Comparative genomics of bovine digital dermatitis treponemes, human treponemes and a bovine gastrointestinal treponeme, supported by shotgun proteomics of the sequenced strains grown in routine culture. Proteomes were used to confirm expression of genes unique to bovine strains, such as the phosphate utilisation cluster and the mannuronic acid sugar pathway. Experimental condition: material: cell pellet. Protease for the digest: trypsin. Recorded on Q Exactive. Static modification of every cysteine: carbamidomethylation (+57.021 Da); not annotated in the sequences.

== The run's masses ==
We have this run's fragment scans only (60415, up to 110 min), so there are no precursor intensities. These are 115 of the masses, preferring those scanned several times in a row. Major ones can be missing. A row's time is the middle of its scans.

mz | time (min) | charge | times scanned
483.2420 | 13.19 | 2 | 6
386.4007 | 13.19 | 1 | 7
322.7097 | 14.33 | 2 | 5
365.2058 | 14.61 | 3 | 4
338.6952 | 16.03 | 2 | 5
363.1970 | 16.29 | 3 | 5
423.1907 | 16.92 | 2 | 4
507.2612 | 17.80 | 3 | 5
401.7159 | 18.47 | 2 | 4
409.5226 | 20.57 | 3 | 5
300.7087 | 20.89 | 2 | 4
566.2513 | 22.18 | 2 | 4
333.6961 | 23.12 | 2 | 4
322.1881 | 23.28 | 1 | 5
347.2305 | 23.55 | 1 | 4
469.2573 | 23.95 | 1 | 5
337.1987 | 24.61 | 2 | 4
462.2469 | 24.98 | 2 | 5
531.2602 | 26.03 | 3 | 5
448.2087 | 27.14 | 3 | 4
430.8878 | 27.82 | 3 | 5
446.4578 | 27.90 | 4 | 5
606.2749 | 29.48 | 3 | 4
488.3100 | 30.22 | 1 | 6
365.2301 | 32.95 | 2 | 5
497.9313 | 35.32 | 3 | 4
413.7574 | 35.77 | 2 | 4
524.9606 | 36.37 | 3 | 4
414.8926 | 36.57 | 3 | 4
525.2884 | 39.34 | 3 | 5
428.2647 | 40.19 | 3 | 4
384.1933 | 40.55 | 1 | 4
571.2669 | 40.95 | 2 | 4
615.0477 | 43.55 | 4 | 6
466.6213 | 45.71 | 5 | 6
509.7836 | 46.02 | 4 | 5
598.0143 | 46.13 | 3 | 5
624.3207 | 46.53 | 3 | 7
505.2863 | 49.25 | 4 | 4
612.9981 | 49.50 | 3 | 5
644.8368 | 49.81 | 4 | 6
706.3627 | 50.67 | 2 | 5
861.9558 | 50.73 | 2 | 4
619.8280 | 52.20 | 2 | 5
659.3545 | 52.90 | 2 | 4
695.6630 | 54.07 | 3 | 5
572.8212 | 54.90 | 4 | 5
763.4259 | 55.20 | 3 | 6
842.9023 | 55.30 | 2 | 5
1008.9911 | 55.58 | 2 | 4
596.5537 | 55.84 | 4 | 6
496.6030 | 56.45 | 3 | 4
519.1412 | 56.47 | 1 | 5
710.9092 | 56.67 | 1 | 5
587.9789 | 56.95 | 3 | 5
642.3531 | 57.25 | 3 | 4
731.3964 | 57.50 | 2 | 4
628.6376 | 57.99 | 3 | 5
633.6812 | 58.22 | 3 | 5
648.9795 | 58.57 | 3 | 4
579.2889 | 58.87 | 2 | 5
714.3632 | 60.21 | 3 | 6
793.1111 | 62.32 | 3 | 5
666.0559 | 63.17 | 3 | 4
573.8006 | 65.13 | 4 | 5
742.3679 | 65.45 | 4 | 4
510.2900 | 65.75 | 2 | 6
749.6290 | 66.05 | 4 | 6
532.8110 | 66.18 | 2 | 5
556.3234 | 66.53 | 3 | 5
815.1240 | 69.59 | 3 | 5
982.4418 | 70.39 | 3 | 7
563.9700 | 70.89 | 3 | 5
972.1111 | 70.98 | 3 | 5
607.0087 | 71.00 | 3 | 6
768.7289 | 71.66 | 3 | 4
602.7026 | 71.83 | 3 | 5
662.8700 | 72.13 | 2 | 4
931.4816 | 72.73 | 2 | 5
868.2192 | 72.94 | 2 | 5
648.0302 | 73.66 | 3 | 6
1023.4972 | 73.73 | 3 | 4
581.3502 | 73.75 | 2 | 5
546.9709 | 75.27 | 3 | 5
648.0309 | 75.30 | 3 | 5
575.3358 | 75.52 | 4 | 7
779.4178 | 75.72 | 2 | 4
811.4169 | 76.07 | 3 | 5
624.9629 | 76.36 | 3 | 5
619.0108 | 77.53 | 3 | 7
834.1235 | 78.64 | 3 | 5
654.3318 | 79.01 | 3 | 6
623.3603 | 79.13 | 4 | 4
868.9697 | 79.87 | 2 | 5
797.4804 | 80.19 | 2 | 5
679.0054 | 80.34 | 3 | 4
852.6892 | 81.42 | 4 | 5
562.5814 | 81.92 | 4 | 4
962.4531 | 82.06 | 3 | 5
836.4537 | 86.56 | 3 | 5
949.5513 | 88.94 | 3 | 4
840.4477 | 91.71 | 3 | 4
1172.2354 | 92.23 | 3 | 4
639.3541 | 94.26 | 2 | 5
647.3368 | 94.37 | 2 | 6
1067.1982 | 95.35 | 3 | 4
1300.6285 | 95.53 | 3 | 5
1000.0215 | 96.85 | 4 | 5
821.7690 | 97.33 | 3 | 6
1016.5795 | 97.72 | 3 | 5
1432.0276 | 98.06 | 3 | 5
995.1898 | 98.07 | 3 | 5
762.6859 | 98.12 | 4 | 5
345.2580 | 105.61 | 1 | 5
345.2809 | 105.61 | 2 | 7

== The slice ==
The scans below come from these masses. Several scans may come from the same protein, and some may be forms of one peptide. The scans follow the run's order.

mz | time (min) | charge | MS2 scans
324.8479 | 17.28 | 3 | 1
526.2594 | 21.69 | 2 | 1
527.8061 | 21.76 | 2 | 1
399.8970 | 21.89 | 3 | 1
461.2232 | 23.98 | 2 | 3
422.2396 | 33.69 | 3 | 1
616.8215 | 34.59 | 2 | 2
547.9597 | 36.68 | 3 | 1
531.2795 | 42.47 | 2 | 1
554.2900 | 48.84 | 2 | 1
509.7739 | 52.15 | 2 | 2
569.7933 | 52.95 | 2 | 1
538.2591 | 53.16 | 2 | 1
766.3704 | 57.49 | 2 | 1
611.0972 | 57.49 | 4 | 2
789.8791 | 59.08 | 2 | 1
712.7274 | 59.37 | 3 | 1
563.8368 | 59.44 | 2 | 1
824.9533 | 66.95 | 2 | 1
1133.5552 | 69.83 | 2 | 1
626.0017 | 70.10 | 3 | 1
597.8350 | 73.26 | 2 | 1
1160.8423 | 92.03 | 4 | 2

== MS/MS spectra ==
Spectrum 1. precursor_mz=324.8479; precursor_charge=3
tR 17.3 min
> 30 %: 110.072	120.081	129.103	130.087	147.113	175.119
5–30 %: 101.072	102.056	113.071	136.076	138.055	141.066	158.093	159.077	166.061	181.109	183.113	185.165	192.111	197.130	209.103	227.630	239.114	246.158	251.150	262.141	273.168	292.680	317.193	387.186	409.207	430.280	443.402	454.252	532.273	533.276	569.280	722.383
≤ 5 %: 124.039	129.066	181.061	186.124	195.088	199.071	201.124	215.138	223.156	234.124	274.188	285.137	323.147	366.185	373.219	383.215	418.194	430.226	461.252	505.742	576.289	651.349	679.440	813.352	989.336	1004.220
Labelled peaks: y1 = 147.113, y2 = 262.141, y3 = 409.207, y6 = 651.349, y7 = 722.383, y8++ = 430.226, b2 = 251.150, y1-H2O = 129.103, y1-NH3 = 130.087, a2 = 223.156, internal HAGG = 323.147, imm(H) = 110.072, imm(F) = 120.081
Candidates, best first:
* LHAGGKFDK | firm

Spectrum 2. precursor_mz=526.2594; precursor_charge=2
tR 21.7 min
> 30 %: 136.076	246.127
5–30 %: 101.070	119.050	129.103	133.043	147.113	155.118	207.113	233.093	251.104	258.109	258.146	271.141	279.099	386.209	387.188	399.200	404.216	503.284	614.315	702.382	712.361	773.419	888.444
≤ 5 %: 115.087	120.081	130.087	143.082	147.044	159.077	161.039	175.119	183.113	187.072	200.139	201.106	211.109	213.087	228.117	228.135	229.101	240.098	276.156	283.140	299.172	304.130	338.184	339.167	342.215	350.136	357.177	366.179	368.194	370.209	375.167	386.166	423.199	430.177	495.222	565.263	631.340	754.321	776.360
Labelled peaks: y1 = 147.113, y2 = 276.156, y3 = 404.216, y4 = 503.284, y5 = 631.340, y6 = 702.382, y7 = 773.419, y8 = 888.444, b2 = 279.099, b3 = 350.136, b7 = 776.360, y1-H2O = 129.103, y1-NH3 = 130.087, y2-H2O = 258.146, y3-H2O = 386.209, y3-NH3 = 387.188, y5-NH3 = 614.315, a2 = 251.104, internal AA-CO = 115.087, internal AA = 143.082, internal DA-CO = 159.077, internal DA = 187.072, internal QV-CO = 200.139, internal QV = 228.135, internal QE-H2O = 240.098, internal QE = 258.109, internal AAQ = 271.141, internal AQV = 299.172, internal VQE-H2O = 339.167, internal VQE = 357.177, internal AAQV = 370.209, internal DAAQ = 386.166, imm(Q) = 101.070, imm(Y) = 136.076
Candidates, best first:
* YDAAQVQEK | firm

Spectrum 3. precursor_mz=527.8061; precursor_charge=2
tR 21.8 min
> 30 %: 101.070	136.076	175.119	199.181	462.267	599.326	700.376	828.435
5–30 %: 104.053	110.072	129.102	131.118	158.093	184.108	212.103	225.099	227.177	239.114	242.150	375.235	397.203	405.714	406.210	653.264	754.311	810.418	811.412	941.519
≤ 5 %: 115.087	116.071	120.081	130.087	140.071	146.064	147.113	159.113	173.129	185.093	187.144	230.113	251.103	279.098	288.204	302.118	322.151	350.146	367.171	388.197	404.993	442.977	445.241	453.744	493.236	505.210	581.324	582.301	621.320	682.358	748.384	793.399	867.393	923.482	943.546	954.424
Labelled peaks: y1 = 175.119, y2 = 288.204, y3 = 375.235, y4 = 462.267, y5 = 599.326, y6 = 700.376, y7 = 828.435, y8 = 941.519, b2 = 227.177, y1-NH3 = 158.093, y4-NH3 = 445.241, y5-NH3 = 582.301, y6-H2O = 682.358, y7-H2O = 810.418, y7-NH3 = 811.412, y7-H2O++ = 405.714, y7-NH3++ = 406.210, a2 = 199.181, internal QT-H2O = 212.103, internal HS = 225.099, internal QT = 230.113, internal TH = 239.114, internal LQ = 242.150, internal QTH = 367.171, imm(Q) = 101.070, imm(H) = 110.072
Candidates, best first:
* LLQTHSSIR | firm

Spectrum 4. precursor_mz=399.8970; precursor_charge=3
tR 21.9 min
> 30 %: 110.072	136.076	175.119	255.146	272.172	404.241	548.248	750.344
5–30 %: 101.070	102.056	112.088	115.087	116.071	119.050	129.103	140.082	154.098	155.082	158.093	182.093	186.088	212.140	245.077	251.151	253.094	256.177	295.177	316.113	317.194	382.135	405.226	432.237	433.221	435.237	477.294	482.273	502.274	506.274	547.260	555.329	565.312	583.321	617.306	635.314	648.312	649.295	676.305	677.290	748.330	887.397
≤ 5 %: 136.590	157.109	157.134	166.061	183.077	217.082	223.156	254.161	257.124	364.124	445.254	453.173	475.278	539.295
Labelled peaks: y1 = 175.119, y3 = 317.194, y4 = 445.254, y5 = 502.274, b2 = 256.177, b4 = 482.273, b5 = 583.321, y1-H2O = 157.109, y1-NH3 = 158.093, b5-H2O = 565.312, b8-H2O++ = 432.237, a5 = 555.329, imm(Q) = 101.070, imm(E) = 102.056, imm(R-NH3) = 112.088
Candidates, best first:
* VRPETIGQAAR | firm
Likely co-fragmented peptide: QAIHDEAYPR, charge 3, m/z 400.53; its peaks: y2 = 272.172, y3 = 435.237, y4 = 506.274, y5 = 635.314, y6 = 750.344, y7 = 887.397

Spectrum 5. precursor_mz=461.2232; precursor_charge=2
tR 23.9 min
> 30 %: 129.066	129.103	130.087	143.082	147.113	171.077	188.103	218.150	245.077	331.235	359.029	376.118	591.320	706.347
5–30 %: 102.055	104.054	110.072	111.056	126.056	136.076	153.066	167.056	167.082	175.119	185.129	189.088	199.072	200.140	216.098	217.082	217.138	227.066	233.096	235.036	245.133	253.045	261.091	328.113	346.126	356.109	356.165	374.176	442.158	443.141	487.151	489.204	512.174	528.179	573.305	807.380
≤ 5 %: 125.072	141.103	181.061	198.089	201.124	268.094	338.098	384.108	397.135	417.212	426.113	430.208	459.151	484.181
Labelled peaks: y1 = 147.113, y2 = 218.150, y3 = 331.235, y5 = 591.320, y6 = 706.347, b2 = 216.098, y1-H2O = 129.103, y1-NH3 = 130.087, y2-H2O = 200.140, y2-NH3 = 201.124, y5-H2O = 573.305, b2-H2O = 198.089, b2-NH3 = 199.072, b4-H2O = 442.158, b4-NH3 = 443.141, a2 = 188.103, internal LA = 185.129, internal TD-CO = 189.088, internal TD = 217.082, internal ML-CO = 217.138, internal DE-H2O = 227.066, internal EM-CO = 233.096, internal DE = 245.077, internal ML = 245.133, internal EM = 261.091, internal TDE-H2O = 328.113, internal TDE = 346.126, internal EML-H2O = 356.165, internal EML = 374.176, internal DEM = 376.118, internal DEML = 489.204, imm(E) = 102.055, imm(M) = 104.054
Candidates, best first:
* NTDEMLAK | firm

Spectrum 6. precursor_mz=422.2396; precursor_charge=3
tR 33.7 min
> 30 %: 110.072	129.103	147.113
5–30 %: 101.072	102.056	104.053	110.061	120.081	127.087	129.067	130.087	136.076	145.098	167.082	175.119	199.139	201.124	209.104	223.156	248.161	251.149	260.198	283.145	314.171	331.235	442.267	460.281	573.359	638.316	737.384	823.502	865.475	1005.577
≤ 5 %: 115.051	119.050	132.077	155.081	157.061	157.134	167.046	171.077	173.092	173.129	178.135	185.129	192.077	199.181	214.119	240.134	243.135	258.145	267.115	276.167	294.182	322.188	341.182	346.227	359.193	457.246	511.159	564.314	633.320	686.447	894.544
Labelled peaks: y1 = 147.113, y2 = 260.198, y3 = 331.235, y4 = 460.281, y5 = 573.359, y6 = 686.447, y7 = 823.502, y8 = 894.544, y1-H2O = 129.103, y1-NH3 = 130.087, y4-H2O = 442.267, y9-NH3 = 1005.577, internal IEA = 314.171, internal AHI = 322.188, imm(Q) = 101.072, imm(E) = 102.056, imm(H) = 110.072
Candidates, best first:
* NQQAHIIEALK | firm

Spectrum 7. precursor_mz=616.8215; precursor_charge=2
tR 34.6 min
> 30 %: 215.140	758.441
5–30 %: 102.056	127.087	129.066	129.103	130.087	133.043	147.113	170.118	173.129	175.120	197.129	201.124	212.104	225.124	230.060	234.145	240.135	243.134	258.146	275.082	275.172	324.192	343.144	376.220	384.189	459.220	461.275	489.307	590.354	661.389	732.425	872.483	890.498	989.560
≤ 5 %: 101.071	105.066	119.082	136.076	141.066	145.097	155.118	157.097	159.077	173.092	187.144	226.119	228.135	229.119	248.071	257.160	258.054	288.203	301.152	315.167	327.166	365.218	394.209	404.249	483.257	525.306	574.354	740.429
Labelled peaks: y1 = 147.113, y2 = 234.145, y4 = 404.249, y5 = 461.275, y6 = 574.354, y7 = 661.389, y8 = 758.441, y9 = 872.483, b2 = 201.124, y1-H2O = 129.103, y1-NH3 = 130.087, y8-H2O = 740.429, b3-H2O = 343.144, a2 = 173.129, internal IGG = 228.135, internal SIG-H2O = 240.135, internal SIG = 258.146, internal SIGG = 315.167, internal PSIGGI = 525.306, imm(C(cam)) = 133.043
Candidates, best first:
* LSCNPSIGGISK | firm
Likely co-fragmented peptide: EIVGTAATITQK, charge 2, m/z 616.35; its peaks: b2 = 243.134, y2 = 275.172, y3 = 376.220, y4 = 489.307, y5 = 590.354, y7 = 732.425, y9 = 890.498, y10 = 989.560

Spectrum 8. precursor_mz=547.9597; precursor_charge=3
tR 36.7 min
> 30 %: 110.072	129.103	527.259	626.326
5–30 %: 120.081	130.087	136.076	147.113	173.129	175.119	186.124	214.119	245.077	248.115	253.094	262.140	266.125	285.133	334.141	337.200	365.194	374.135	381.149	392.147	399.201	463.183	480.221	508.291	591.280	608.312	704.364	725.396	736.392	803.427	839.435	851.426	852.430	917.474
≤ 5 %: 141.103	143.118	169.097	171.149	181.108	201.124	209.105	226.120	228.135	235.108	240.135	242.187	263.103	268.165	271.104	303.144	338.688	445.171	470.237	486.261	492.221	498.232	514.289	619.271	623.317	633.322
Labelled peaks: y1 = 147.113, y2 = 262.140, y3 = 399.201, y4 = 470.237, y5 = 527.259, y6 = 626.326, y7 = 725.396, y8 = 839.435, b2 = 242.187, b4 = 486.261, b5 = 633.322, b6 = 704.364, b7 = 803.427, b8 = 917.474, y1-H2O = 129.103, y1-NH3 = 130.087, y6-H2O = 608.312, internal AH-CO = 181.108, internal VN-CO = 186.124, internal AH = 209.105, internal VN = 214.119, internal VGA = 228.135, internal DF-CO = 235.108, internal ED = 245.077, internal HD = 253.094, internal DF = 263.103, internal GAH = 266.125, internal DFA = 334.141, internal VGAH = 365.194, internal EDF-H2O = 374.135, internal GAHD = 381.149, internal EDF = 392.147, internal EDFA = 463.183, imm(H) = 110.072, imm(F) = 120.081
Candidates, best first:
* IKEDFAVNVVGAHDK | firm

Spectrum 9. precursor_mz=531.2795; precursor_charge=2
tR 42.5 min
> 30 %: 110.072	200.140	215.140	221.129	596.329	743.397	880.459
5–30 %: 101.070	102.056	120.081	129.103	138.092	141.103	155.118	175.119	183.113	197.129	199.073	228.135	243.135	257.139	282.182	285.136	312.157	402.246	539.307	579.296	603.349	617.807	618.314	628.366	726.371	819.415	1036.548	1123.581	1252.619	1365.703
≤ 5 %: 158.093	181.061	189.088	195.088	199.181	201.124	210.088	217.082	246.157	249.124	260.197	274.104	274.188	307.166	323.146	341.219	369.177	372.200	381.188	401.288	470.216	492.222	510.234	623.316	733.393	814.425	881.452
Labelled peaks: y1 = 175.119, y3 = 401.288, y5 = 603.349, y7 = 819.415, b2 = 243.135, y1-NH3 = 158.093, b3-H2O = 312.157, a1 = 102.056, a2 = 215.140
Candidates, best first:
* ELSESDLIR | good
Likely co-fragmented peptide: NLLESGVHFGHQVR, charge 3, m/z 531.62; its peaks: b2 = 228.135, y2 = 274.188, b3 = 341.219, y3 = 402.246, y4 = 539.307, y5 = 596.329, y6 = 743.397, y7 = 880.459, y9 = 1036.548, y10 = 1123.581, y11 = 1252.619, y12 = 1365.703

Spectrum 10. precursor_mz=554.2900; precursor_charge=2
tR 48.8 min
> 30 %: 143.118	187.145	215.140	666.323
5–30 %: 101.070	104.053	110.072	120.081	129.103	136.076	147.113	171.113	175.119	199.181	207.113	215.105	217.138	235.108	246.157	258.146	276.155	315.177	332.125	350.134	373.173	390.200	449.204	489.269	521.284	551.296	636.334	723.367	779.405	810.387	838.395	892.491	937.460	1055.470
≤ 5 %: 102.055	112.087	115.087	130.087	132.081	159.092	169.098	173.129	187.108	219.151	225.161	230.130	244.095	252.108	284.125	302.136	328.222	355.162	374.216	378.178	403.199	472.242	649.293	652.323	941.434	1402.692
Labelled peaks: y1 = 147.113, y2 = 276.155, y3 = 390.200, y4 = 489.269, y5 = 636.334, y6 = 723.367, y7 = 838.395, y8 = 937.460, b2 = 171.113, b5 = 472.242, y1-H2O = 129.103, y1-NH3 = 130.087, y2-H2O = 258.146, y3-NH3 = 373.173, a2 = 143.118, internal VDS-H2O = 284.125, internal VDS = 302.136, internal DSF-H2O = 332.125, internal DSF = 350.134, internal VDSF = 449.204, imm(E) = 102.055, imm(F) = 120.081
Candidates, best first:
* GIVDSFVNEK | firm
Likely co-fragmented peptide: MIINHNMSAMFAQR, charge 3, m/z 555.27; its peaks: y1 = 175.119, y3 = 374.216, y4 = 521.284, y5 = 652.323, b8 = 941.434, y9 = 1055.470

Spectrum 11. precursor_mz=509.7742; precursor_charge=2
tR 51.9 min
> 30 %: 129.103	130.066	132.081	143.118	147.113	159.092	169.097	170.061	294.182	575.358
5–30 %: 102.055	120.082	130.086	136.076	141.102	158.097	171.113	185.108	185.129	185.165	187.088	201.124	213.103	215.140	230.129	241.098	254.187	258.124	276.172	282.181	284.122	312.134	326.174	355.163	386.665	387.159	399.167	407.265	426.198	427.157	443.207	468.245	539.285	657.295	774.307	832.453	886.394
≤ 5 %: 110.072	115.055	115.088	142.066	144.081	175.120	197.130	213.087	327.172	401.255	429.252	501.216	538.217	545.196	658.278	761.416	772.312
Labelled peaks: y1 = 147.113, y2 = 294.182, y3 = 407.265, y5 = 575.358, y7 = 761.416, y8 = 832.453, b2 = 258.124, y1-H2O = 129.103, y1-NH3 = 130.086, y2-H2O = 276.172, a2 = 230.129, internal PAI = 282.181, internal AADP = 355.163, internal PAIF = 429.252, imm(F) = 120.082, imm(W) = 159.092
Candidates, best first:
* WAADPAIFK | firm

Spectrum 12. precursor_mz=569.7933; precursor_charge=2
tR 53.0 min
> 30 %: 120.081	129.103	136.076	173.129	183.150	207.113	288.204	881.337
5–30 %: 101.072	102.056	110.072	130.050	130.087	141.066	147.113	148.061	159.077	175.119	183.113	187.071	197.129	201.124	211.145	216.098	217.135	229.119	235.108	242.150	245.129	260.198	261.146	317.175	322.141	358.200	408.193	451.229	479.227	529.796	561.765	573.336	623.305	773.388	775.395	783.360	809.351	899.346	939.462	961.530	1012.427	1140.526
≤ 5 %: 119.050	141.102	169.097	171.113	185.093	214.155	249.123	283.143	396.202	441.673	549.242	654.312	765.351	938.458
Labelled peaks: y1 = 175.119, y2 = 288.204, y5 = 573.336, y7 = 775.395, y8 = 938.458, b2 = 201.124, b2-H2O = 183.113, a2 = 173.129, imm(Y) = 136.076
Candidates, best first:
* SLYSDIGDLR | firm

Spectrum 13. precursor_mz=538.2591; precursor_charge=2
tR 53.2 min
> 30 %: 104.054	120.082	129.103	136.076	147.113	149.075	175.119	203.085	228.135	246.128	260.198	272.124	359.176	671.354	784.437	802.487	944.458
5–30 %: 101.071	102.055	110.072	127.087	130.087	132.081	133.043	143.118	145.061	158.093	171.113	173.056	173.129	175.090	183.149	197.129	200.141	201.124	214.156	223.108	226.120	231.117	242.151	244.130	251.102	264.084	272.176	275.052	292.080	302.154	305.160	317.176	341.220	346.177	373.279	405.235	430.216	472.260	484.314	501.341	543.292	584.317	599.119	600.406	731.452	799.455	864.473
Labelled peaks: y1 = 175.119, y4 = 584.317, y5 = 671.354, y6 = 784.437, b2 = 292.080, y1-NH3 = 158.093, y2-NH3 = 305.160, a2 = 264.084, imm(M) = 104.054, imm(F) = 120.082, imm(C(cam)) = 133.043, imm(Y) = 136.076
Candidates, best first:
* MCISYVFR | firm
Likely co-fragmented peptide: DGVAMVQIIK, charge 2, m/z 537.31; its peaks: y1 = 147.113, b2 = 173.056, y2 = 260.198, b3 = 272.124, y3 = 373.279, y4 = 501.341, y5 = 600.406, y6 = 731.452, y7 = 802.487

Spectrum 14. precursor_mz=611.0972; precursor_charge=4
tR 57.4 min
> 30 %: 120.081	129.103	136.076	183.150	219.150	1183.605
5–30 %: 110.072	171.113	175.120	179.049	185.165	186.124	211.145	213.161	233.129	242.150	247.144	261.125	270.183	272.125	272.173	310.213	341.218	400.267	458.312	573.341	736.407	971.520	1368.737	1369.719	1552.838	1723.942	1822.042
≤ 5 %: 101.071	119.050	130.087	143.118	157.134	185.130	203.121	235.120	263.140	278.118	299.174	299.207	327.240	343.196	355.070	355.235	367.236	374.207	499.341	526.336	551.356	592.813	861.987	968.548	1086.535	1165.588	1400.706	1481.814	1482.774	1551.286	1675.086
Labelled peaks: y1 = 175.120, y2 = 272.173, y3 = 400.267, y4 = 499.341, y8 = 971.520, y9 = 1086.535, y10 = 1183.605, y12 = 1368.737, y13 = 1481.814, y14 = 1552.838, y16++ = 861.987, y17 = 1822.042, b2 = 247.144, y10-H2O = 1165.588, a2 = 219.150, internal GL-CO = 143.118, internal LA-CO = 157.134, internal GL = 171.113, internal PL-CO = 183.150, internal LA = 185.130, internal LV-CO = 185.165, internal GK = 186.124, internal PL = 211.145, internal LV = 213.161, internal YP-CO = 233.129, internal GLA = 242.150, internal YP = 261.125, internal VY = 263.140, internal LVG = 270.183, internal IGK = 299.207, internal PLV = 310.213, internal VGLA = 341.218, internal GLAI = 355.235, internal PLVG = 367.236, internal YPL = 374.207, internal PLVGLA = 551.356, imm(Q) = 101.071, imm(F) = 120.081, imm(Y) = 136.076
Candidates, best first:
* FVYPLVGLAIGKPDENTQVKPR | firm

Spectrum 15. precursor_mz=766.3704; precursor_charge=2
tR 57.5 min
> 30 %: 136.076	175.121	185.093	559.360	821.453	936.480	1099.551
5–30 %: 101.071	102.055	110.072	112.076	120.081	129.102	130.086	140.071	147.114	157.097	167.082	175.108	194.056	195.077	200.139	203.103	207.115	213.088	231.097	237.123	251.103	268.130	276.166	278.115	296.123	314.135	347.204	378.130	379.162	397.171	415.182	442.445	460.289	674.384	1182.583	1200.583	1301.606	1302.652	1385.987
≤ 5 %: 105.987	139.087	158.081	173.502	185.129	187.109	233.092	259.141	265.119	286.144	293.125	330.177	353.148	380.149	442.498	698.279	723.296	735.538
Labelled peaks: y1 = 175.121, y2 = 276.166, y3 = 347.204, y4 = 460.289, y5 = 559.360, y6 = 674.384, y7 = 821.453, y8 = 936.480, y9 = 1099.551, y10 = 1200.583, b2 = 231.097, y2-NH3 = 259.141, y3-NH3 = 330.177, y10-H2O = 1182.583, b2-H2O = 213.088, b3-H2O = 314.135, b4-H2O = 415.182, a1 = 102.055, a2 = 203.103, internal LA = 185.129, internal TY-CO = 237.123, internal TY = 265.119, internal DFD = 378.130, internal TYD = 380.149, imm(F) = 120.081, imm(Y) = 136.076
Candidates, best first:
* ETTTYDFDVLATR | firm

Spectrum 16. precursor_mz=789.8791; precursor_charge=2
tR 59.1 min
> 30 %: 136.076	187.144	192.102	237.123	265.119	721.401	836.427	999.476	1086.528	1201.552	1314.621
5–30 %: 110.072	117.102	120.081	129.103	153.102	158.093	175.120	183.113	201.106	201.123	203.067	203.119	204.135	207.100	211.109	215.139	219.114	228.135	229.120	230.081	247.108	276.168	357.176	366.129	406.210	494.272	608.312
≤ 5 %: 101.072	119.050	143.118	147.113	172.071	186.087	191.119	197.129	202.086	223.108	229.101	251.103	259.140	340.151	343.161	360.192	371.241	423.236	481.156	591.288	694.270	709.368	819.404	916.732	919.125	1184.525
Labelled peaks: y1 = 175.120, y2 = 276.168, y3 = 423.236, y4 = 494.272, y5 = 608.312, y6 = 721.401, y7 = 836.427, y9 = 1086.528, y10 = 1201.552, b2 = 265.119, y1-NH3 = 158.093, y2-NH3 = 259.140, y3-NH3 = 406.210, y5-NH3 = 591.288, y7-NH3 = 819.404, y10-NH3 = 1184.525, b2-H2O = 247.108, b3-H2O = 360.192, a2 = 237.123, internal NA = 186.087, internal TI-CO = 187.144, internal AF-CO = 191.119, internal TI-H2O = 197.129, internal ID-CO = 201.123, internal DS = 203.067, internal TI = 215.139, internal AF = 219.114, internal SY-CO = 223.108, internal IN = 228.135, internal ID = 229.120, internal SY = 251.103, internal DIN = 343.161, internal DSY = 366.129, internal DSYD = 481.156, imm(F) = 120.081, imm(Y) = 136.076
Candidates, best first:
* YTIDSYDINAFTR | firm

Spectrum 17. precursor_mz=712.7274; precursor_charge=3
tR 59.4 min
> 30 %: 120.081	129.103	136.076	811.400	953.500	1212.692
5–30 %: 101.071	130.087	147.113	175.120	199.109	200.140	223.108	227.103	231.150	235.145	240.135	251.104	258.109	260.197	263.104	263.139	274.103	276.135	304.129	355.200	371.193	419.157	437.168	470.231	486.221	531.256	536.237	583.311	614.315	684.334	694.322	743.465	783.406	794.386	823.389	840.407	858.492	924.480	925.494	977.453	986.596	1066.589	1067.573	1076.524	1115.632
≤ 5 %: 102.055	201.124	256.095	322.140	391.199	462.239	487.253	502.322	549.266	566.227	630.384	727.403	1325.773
Labelled peaks: y1 = 147.113, y2 = 260.197, y4 = 502.322, y5 = 630.384, y6 = 743.465, y7 = 858.492, y8 = 986.596, y9 = 1115.632, y10 = 1212.692, y11 = 1325.773, b3 = 391.199, b4 = 462.239, b5 = 549.266, b7 = 811.400, b8 = 924.480, y1-H2O = 129.103, y1-NH3 = 130.087, b4-NH3++ = 223.108, b5-H2O = 531.256, b6-H2O = 694.322, b7-NH3 = 794.386, a7 = 783.406, internal PE-CO = 199.109, internal PE = 227.103, internal YV-CO = 235.145, internal SY = 251.104, internal DAS-H2O = 256.095, internal QE = 258.109, internal FD = 263.104, internal YV = 263.139, internal DAS = 274.103, internal ASY-H2O = 304.129, internal ASY = 322.140, internal PEK = 355.200, internal LQE = 371.193, internal DASY = 437.168, internal DLQE = 486.221, internal PEKDL = 583.311, imm(Q) = 101.071, imm(E) = 102.055, imm(F) = 120.081, imm(Y) = 136.076
Candidates, best first:
* KFDASYVIPEKDLQEIIK | firm

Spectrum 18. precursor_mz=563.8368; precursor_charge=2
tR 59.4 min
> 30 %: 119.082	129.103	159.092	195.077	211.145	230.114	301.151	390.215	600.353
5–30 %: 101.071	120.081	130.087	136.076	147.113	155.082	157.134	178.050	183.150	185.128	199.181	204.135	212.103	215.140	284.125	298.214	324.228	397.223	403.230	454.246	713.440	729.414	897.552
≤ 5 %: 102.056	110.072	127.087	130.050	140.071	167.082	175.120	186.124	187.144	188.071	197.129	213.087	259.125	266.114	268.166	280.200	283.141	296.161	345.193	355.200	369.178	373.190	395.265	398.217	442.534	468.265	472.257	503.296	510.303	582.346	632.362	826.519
Labelled peaks: y1 = 147.113, y2 = 204.135, y3 = 390.215, y4 = 503.296, y5 = 600.353, y6 = 713.440, y7 = 826.519, y8 = 897.552, b2 = 230.114, b3 = 301.151, y1-H2O = 129.103, y1-NH3 = 130.087, y2-H2O = 186.124, y3-NH3 = 373.190, b2-H2O = 212.103, b2-NH3 = 213.087, b3-H2O = 283.141, b3-NH3 = 284.125, internal AI-CO = 157.134, internal LP-CO = 183.150, internal AI = 185.128, internal LP = 211.145, internal AIL = 298.214, internal ILP = 324.228, internal AILP = 395.265, internal PLW = 397.223, internal PLWG = 454.246, imm(Q) = 101.071, imm(W) = 159.092
Candidates, best first:
* TQAILPLWGK | firm

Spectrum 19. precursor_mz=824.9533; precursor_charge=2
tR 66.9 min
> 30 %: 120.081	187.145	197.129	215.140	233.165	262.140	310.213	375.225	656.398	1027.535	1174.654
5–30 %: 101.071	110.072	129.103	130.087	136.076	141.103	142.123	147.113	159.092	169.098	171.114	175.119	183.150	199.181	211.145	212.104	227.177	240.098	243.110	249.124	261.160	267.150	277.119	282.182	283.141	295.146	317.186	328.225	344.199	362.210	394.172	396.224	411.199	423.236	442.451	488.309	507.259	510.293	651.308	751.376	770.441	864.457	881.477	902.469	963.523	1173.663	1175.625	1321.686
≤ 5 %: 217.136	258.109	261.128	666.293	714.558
Labelled peaks: y1 = 147.113, y2 = 262.140, y3 = 375.225, y4 = 488.309, y6 = 656.398, y7 = 770.441, y9 = 1027.535, y11 = 1321.686, b2 = 215.140, b3 = 328.225, y1-H2O = 129.103, y1-NH3 = 130.087, y8-NH3 = 881.477, b2-H2O = 197.129, b3-H2O = 310.213, a2 = 187.145, internal PA-CO = 141.103, internal PA = 169.098, internal II-CO = 199.181, internal NP = 212.104, internal II = 227.177, internal LF-CO = 233.165, internal EQ-H2O = 240.098, internal QN = 243.110, internal FE-CO = 249.124, internal EQ = 258.109, internal LF = 261.160, internal FF-CO = 267.150, internal FE = 277.119, internal PAI = 282.182, internal NPA = 283.141, internal FF = 295.146, internal TLF-H2O = 344.199, internal TLF = 362.210, internal NPAI = 396.224, internal QNPA = 411.199, internal PAIID = 510.293, imm(Q) = 101.071, imm(F) = 120.081
Candidates, best first:
* LTLFFEQNPAIIDK | firm

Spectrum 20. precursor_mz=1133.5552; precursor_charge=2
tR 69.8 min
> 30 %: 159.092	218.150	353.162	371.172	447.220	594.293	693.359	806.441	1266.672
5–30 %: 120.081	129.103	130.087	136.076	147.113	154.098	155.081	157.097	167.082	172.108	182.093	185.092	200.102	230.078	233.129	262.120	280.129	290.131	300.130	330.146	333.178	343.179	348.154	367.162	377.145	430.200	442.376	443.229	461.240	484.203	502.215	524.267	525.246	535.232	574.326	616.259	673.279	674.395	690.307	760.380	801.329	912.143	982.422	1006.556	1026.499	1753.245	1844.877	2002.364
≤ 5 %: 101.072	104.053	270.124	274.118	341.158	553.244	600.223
Labelled peaks: y1 = 147.113, y2 = 218.150, y3 = 333.178, y4 = 447.220, y5 = 594.293, y6 = 693.359, y7 = 806.441, y9 = 1006.556, y11 = 1266.672, b2 = 200.102, y1-H2O = 129.103, y1-NH3 = 130.087, b2-H2O = 182.093, b3-NH3 = 280.129, b4-NH3 = 367.162, b5-NH3 = 553.244, b9-H2O = 982.422, a1 = 101.072, a2 = 172.108, internal PS-CO = 157.097, internal PS-H2O = 167.082, internal PS = 185.092, internal ND = 230.078, internal FN = 262.120, internal SW = 274.118, internal NGQ = 300.130, internal PYS-H2O = 330.146, internal PYS = 348.154, internal PSW-H2O = 353.162, internal PSW = 371.172, internal FND = 377.145, internal PYSI = 461.240, internal PSWM = 502.215, internal PYSII = 574.326, internal PSWMN = 616.259, internal PSWMNG = 673.279, imm(M) = 104.053, imm(F) = 120.081, imm(Y) = 136.076, imm(W) = 159.092
Candidates, best first:
* QAPSWMNGQPYSIIVFNDAK | firm

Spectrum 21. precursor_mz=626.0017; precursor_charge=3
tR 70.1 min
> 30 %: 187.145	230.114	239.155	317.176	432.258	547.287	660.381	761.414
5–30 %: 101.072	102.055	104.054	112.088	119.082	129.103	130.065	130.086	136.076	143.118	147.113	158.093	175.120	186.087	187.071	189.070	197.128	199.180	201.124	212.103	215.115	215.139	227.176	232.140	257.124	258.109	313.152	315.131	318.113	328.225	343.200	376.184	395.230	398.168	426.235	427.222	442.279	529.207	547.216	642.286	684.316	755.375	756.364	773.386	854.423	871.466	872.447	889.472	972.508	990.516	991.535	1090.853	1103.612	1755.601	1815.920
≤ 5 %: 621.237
Labelled peaks: y1 = 175.120, y2 = 232.140, y4 = 432.258, y5 = 547.287, y6 = 660.381, y7 = 761.414, y8 = 889.472, y9 = 990.516, y10 = 1103.612, b2 = 189.070, b3 = 318.113, b5 = 547.216, b7 = 773.386, y1-NH3 = 158.093, y2-NH3 = 215.115, y8-H2O = 871.466, y8-NH3 = 872.447, y9-H2O = 972.508, b5-H2O = 529.207, b6-H2O = 642.286, b7-H2O = 755.375, b7-NH3 = 756.364, internal GE = 187.071, internal TL-CO = 187.145, internal TL-H2O = 197.128, internal LL-CO = 199.180, internal SI = 201.124, internal QT-H2O = 212.103, internal TL = 215.139, internal LL = 227.176, internal QT = 230.114, internal EQ = 258.109, internal GEQ = 315.131, internal TLL = 328.225, internal QTL = 343.200, imm(Q) = 101.072, imm(E) = 102.055, imm(M) = 104.054, imm(R-NH3) = 112.088
Candidates, best first:
* MGEQTLLITQTIDSIGR | firm

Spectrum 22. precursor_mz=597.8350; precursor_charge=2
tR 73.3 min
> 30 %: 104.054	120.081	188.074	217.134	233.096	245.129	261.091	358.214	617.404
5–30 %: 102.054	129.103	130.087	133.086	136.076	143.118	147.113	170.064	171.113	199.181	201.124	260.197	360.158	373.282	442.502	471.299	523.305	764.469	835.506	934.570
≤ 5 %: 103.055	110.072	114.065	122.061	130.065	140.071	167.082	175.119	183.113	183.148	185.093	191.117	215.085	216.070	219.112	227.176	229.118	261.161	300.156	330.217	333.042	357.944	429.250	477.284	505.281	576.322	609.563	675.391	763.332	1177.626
Labelled peaks: y1 = 147.113, y2 = 260.197, y3 = 373.282, y5 = 617.404, y6 = 764.469, y7 = 835.506, y8 = 934.570, b2 = 261.091, b3 = 360.158, y1-H2O = 129.103, y1-NH3 = 130.087, y9-H2O++ = 523.305, a2 = 233.096, internal VA-CO = 143.118, internal VA = 171.113, internal AF-CO = 191.117, internal LL-CO = 199.181, internal EV-CO = 201.124, internal FP-CO = 217.134, internal AF = 219.112, internal LL = 227.176, internal EV = 229.118, internal FP = 245.129, internal FL = 261.161, internal EVA = 300.156, internal PFL = 358.214, internal PFLL = 471.299, internal FPFL = 505.281, imm(E) = 102.054, imm(M) = 104.054, imm(F) = 120.081
Candidates, best first:
* MEVAFPFLLK | firm

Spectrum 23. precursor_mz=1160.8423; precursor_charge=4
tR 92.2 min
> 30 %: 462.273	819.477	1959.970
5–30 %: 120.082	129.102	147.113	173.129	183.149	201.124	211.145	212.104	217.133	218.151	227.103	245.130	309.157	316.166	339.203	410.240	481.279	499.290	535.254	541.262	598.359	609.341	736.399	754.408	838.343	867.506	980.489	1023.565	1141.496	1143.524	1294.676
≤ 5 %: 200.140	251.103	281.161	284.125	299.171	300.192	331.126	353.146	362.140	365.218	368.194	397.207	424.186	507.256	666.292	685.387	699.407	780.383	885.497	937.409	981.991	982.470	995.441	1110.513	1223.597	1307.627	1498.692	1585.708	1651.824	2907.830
Labelled peaks: no ion series assigned
Candidates, best first: not identified

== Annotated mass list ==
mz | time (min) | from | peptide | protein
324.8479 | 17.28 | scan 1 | LHAGGKFDK | gyrB
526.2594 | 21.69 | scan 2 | YDAAQVQEK | NADPH-dependent oxidoreductase (A0AAF1DBH7)
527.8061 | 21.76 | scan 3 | LLQTHSSIR | NADPH-dependent oxidoreductase (A0AAF1DBH7)
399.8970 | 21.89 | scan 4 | VRPETIGQAAR | mnmG
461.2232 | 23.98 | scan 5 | NTDEMLAK | NADPH-dependent oxidoreductase (A0AAF1DBH7)
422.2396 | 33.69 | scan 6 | NQQAHIIEALK | NADPH-dependent oxidoreductase (A0AAF1DBH7)
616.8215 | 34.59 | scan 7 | LSCNPSIGGISK | mnmG
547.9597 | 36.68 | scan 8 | IKEDFAVNVVGAHDK | NADPH-dependent oxidoreductase (A0AAF1DBH7)
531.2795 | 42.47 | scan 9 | ELSESDLIR | Uncharacterized protein (A0A0B7GSE5)
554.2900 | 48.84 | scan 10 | GIVDSFVNEK | gyrB
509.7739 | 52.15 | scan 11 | WAADPAIFK | gyrB
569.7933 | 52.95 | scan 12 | SLYSDIGDLR | Uncharacterized protein (A0A0B7GSE5)
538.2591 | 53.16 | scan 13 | MCISYVFR | Uncharacterized protein (A0A0B7GSE5)
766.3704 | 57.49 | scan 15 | ETTTYDFDVLATR | gyrB
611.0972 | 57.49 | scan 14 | FVYPLVGLAIGKPDENTQVKPR | NADPH-dependent oxidoreductase (A0AAF1DBH7)
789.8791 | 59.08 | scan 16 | YTIDSYDINAFTR | Uncharacterized protein (A0A0B7GSE5)
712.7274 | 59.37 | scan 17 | KFDASYVIPEKDLQEIIK | NADPH-dependent oxidoreductase (A0AAF1DBH7)
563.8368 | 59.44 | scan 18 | TQAILPLWGK | gyrB
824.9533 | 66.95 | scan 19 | LTLFFEQNPAIIDK | gyrB
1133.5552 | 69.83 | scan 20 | QAPSWMNGQPYSIIVFNDAK | NADPH-dependent oxidoreductase (A0AAF1DBH7)
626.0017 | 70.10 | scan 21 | MGEQTLLITQTIDSIGR | mnmG
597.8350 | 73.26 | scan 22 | MEVAFPFLLK | Uncharacterized protein (A0A0B7GSE5)
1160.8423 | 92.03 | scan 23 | unassigned | -

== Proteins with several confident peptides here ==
- Scans 1, 10, 11, 15, 18 and 19: 6 peptides of DNA gyrase subunit B (gyrB, A0A0B7GWD5, Treponema phagedenis). These scans cover residues 98-106, 169-190, 352-375 and 445-454 of its 638 residues.
- Scans 2, 3, 5, 6, 8, 14, 17 and 20: 8 peptides of NADPH-dependent oxidoreductase (FUT82_01055, A0AAF1DBH7, Treponema phagedenis). These scans cover residues 7-33, 37-71, 143-153, 157-178, 190-198 and 237-244 of its 251 residues.
- Scans 4, 7 and 21: 3 peptides of tRNA uridine 5-carboxymethylaminomethyl modification enzyme MnmG (mnmG, A0A0B7H0N6, Treponema phagedenis). These scans cover residues 29-57 and 602-612 of its 629 residues.
- Scans 9, 12, 13, 16 and 22: 5 peptides of Uncharacterized protein (TPHV1_20046, A0A0B7GSE5, Treponema phagedenis). These scans cover residues 209-217, 319-338, 359-366 and 574-586 of its 689 residues.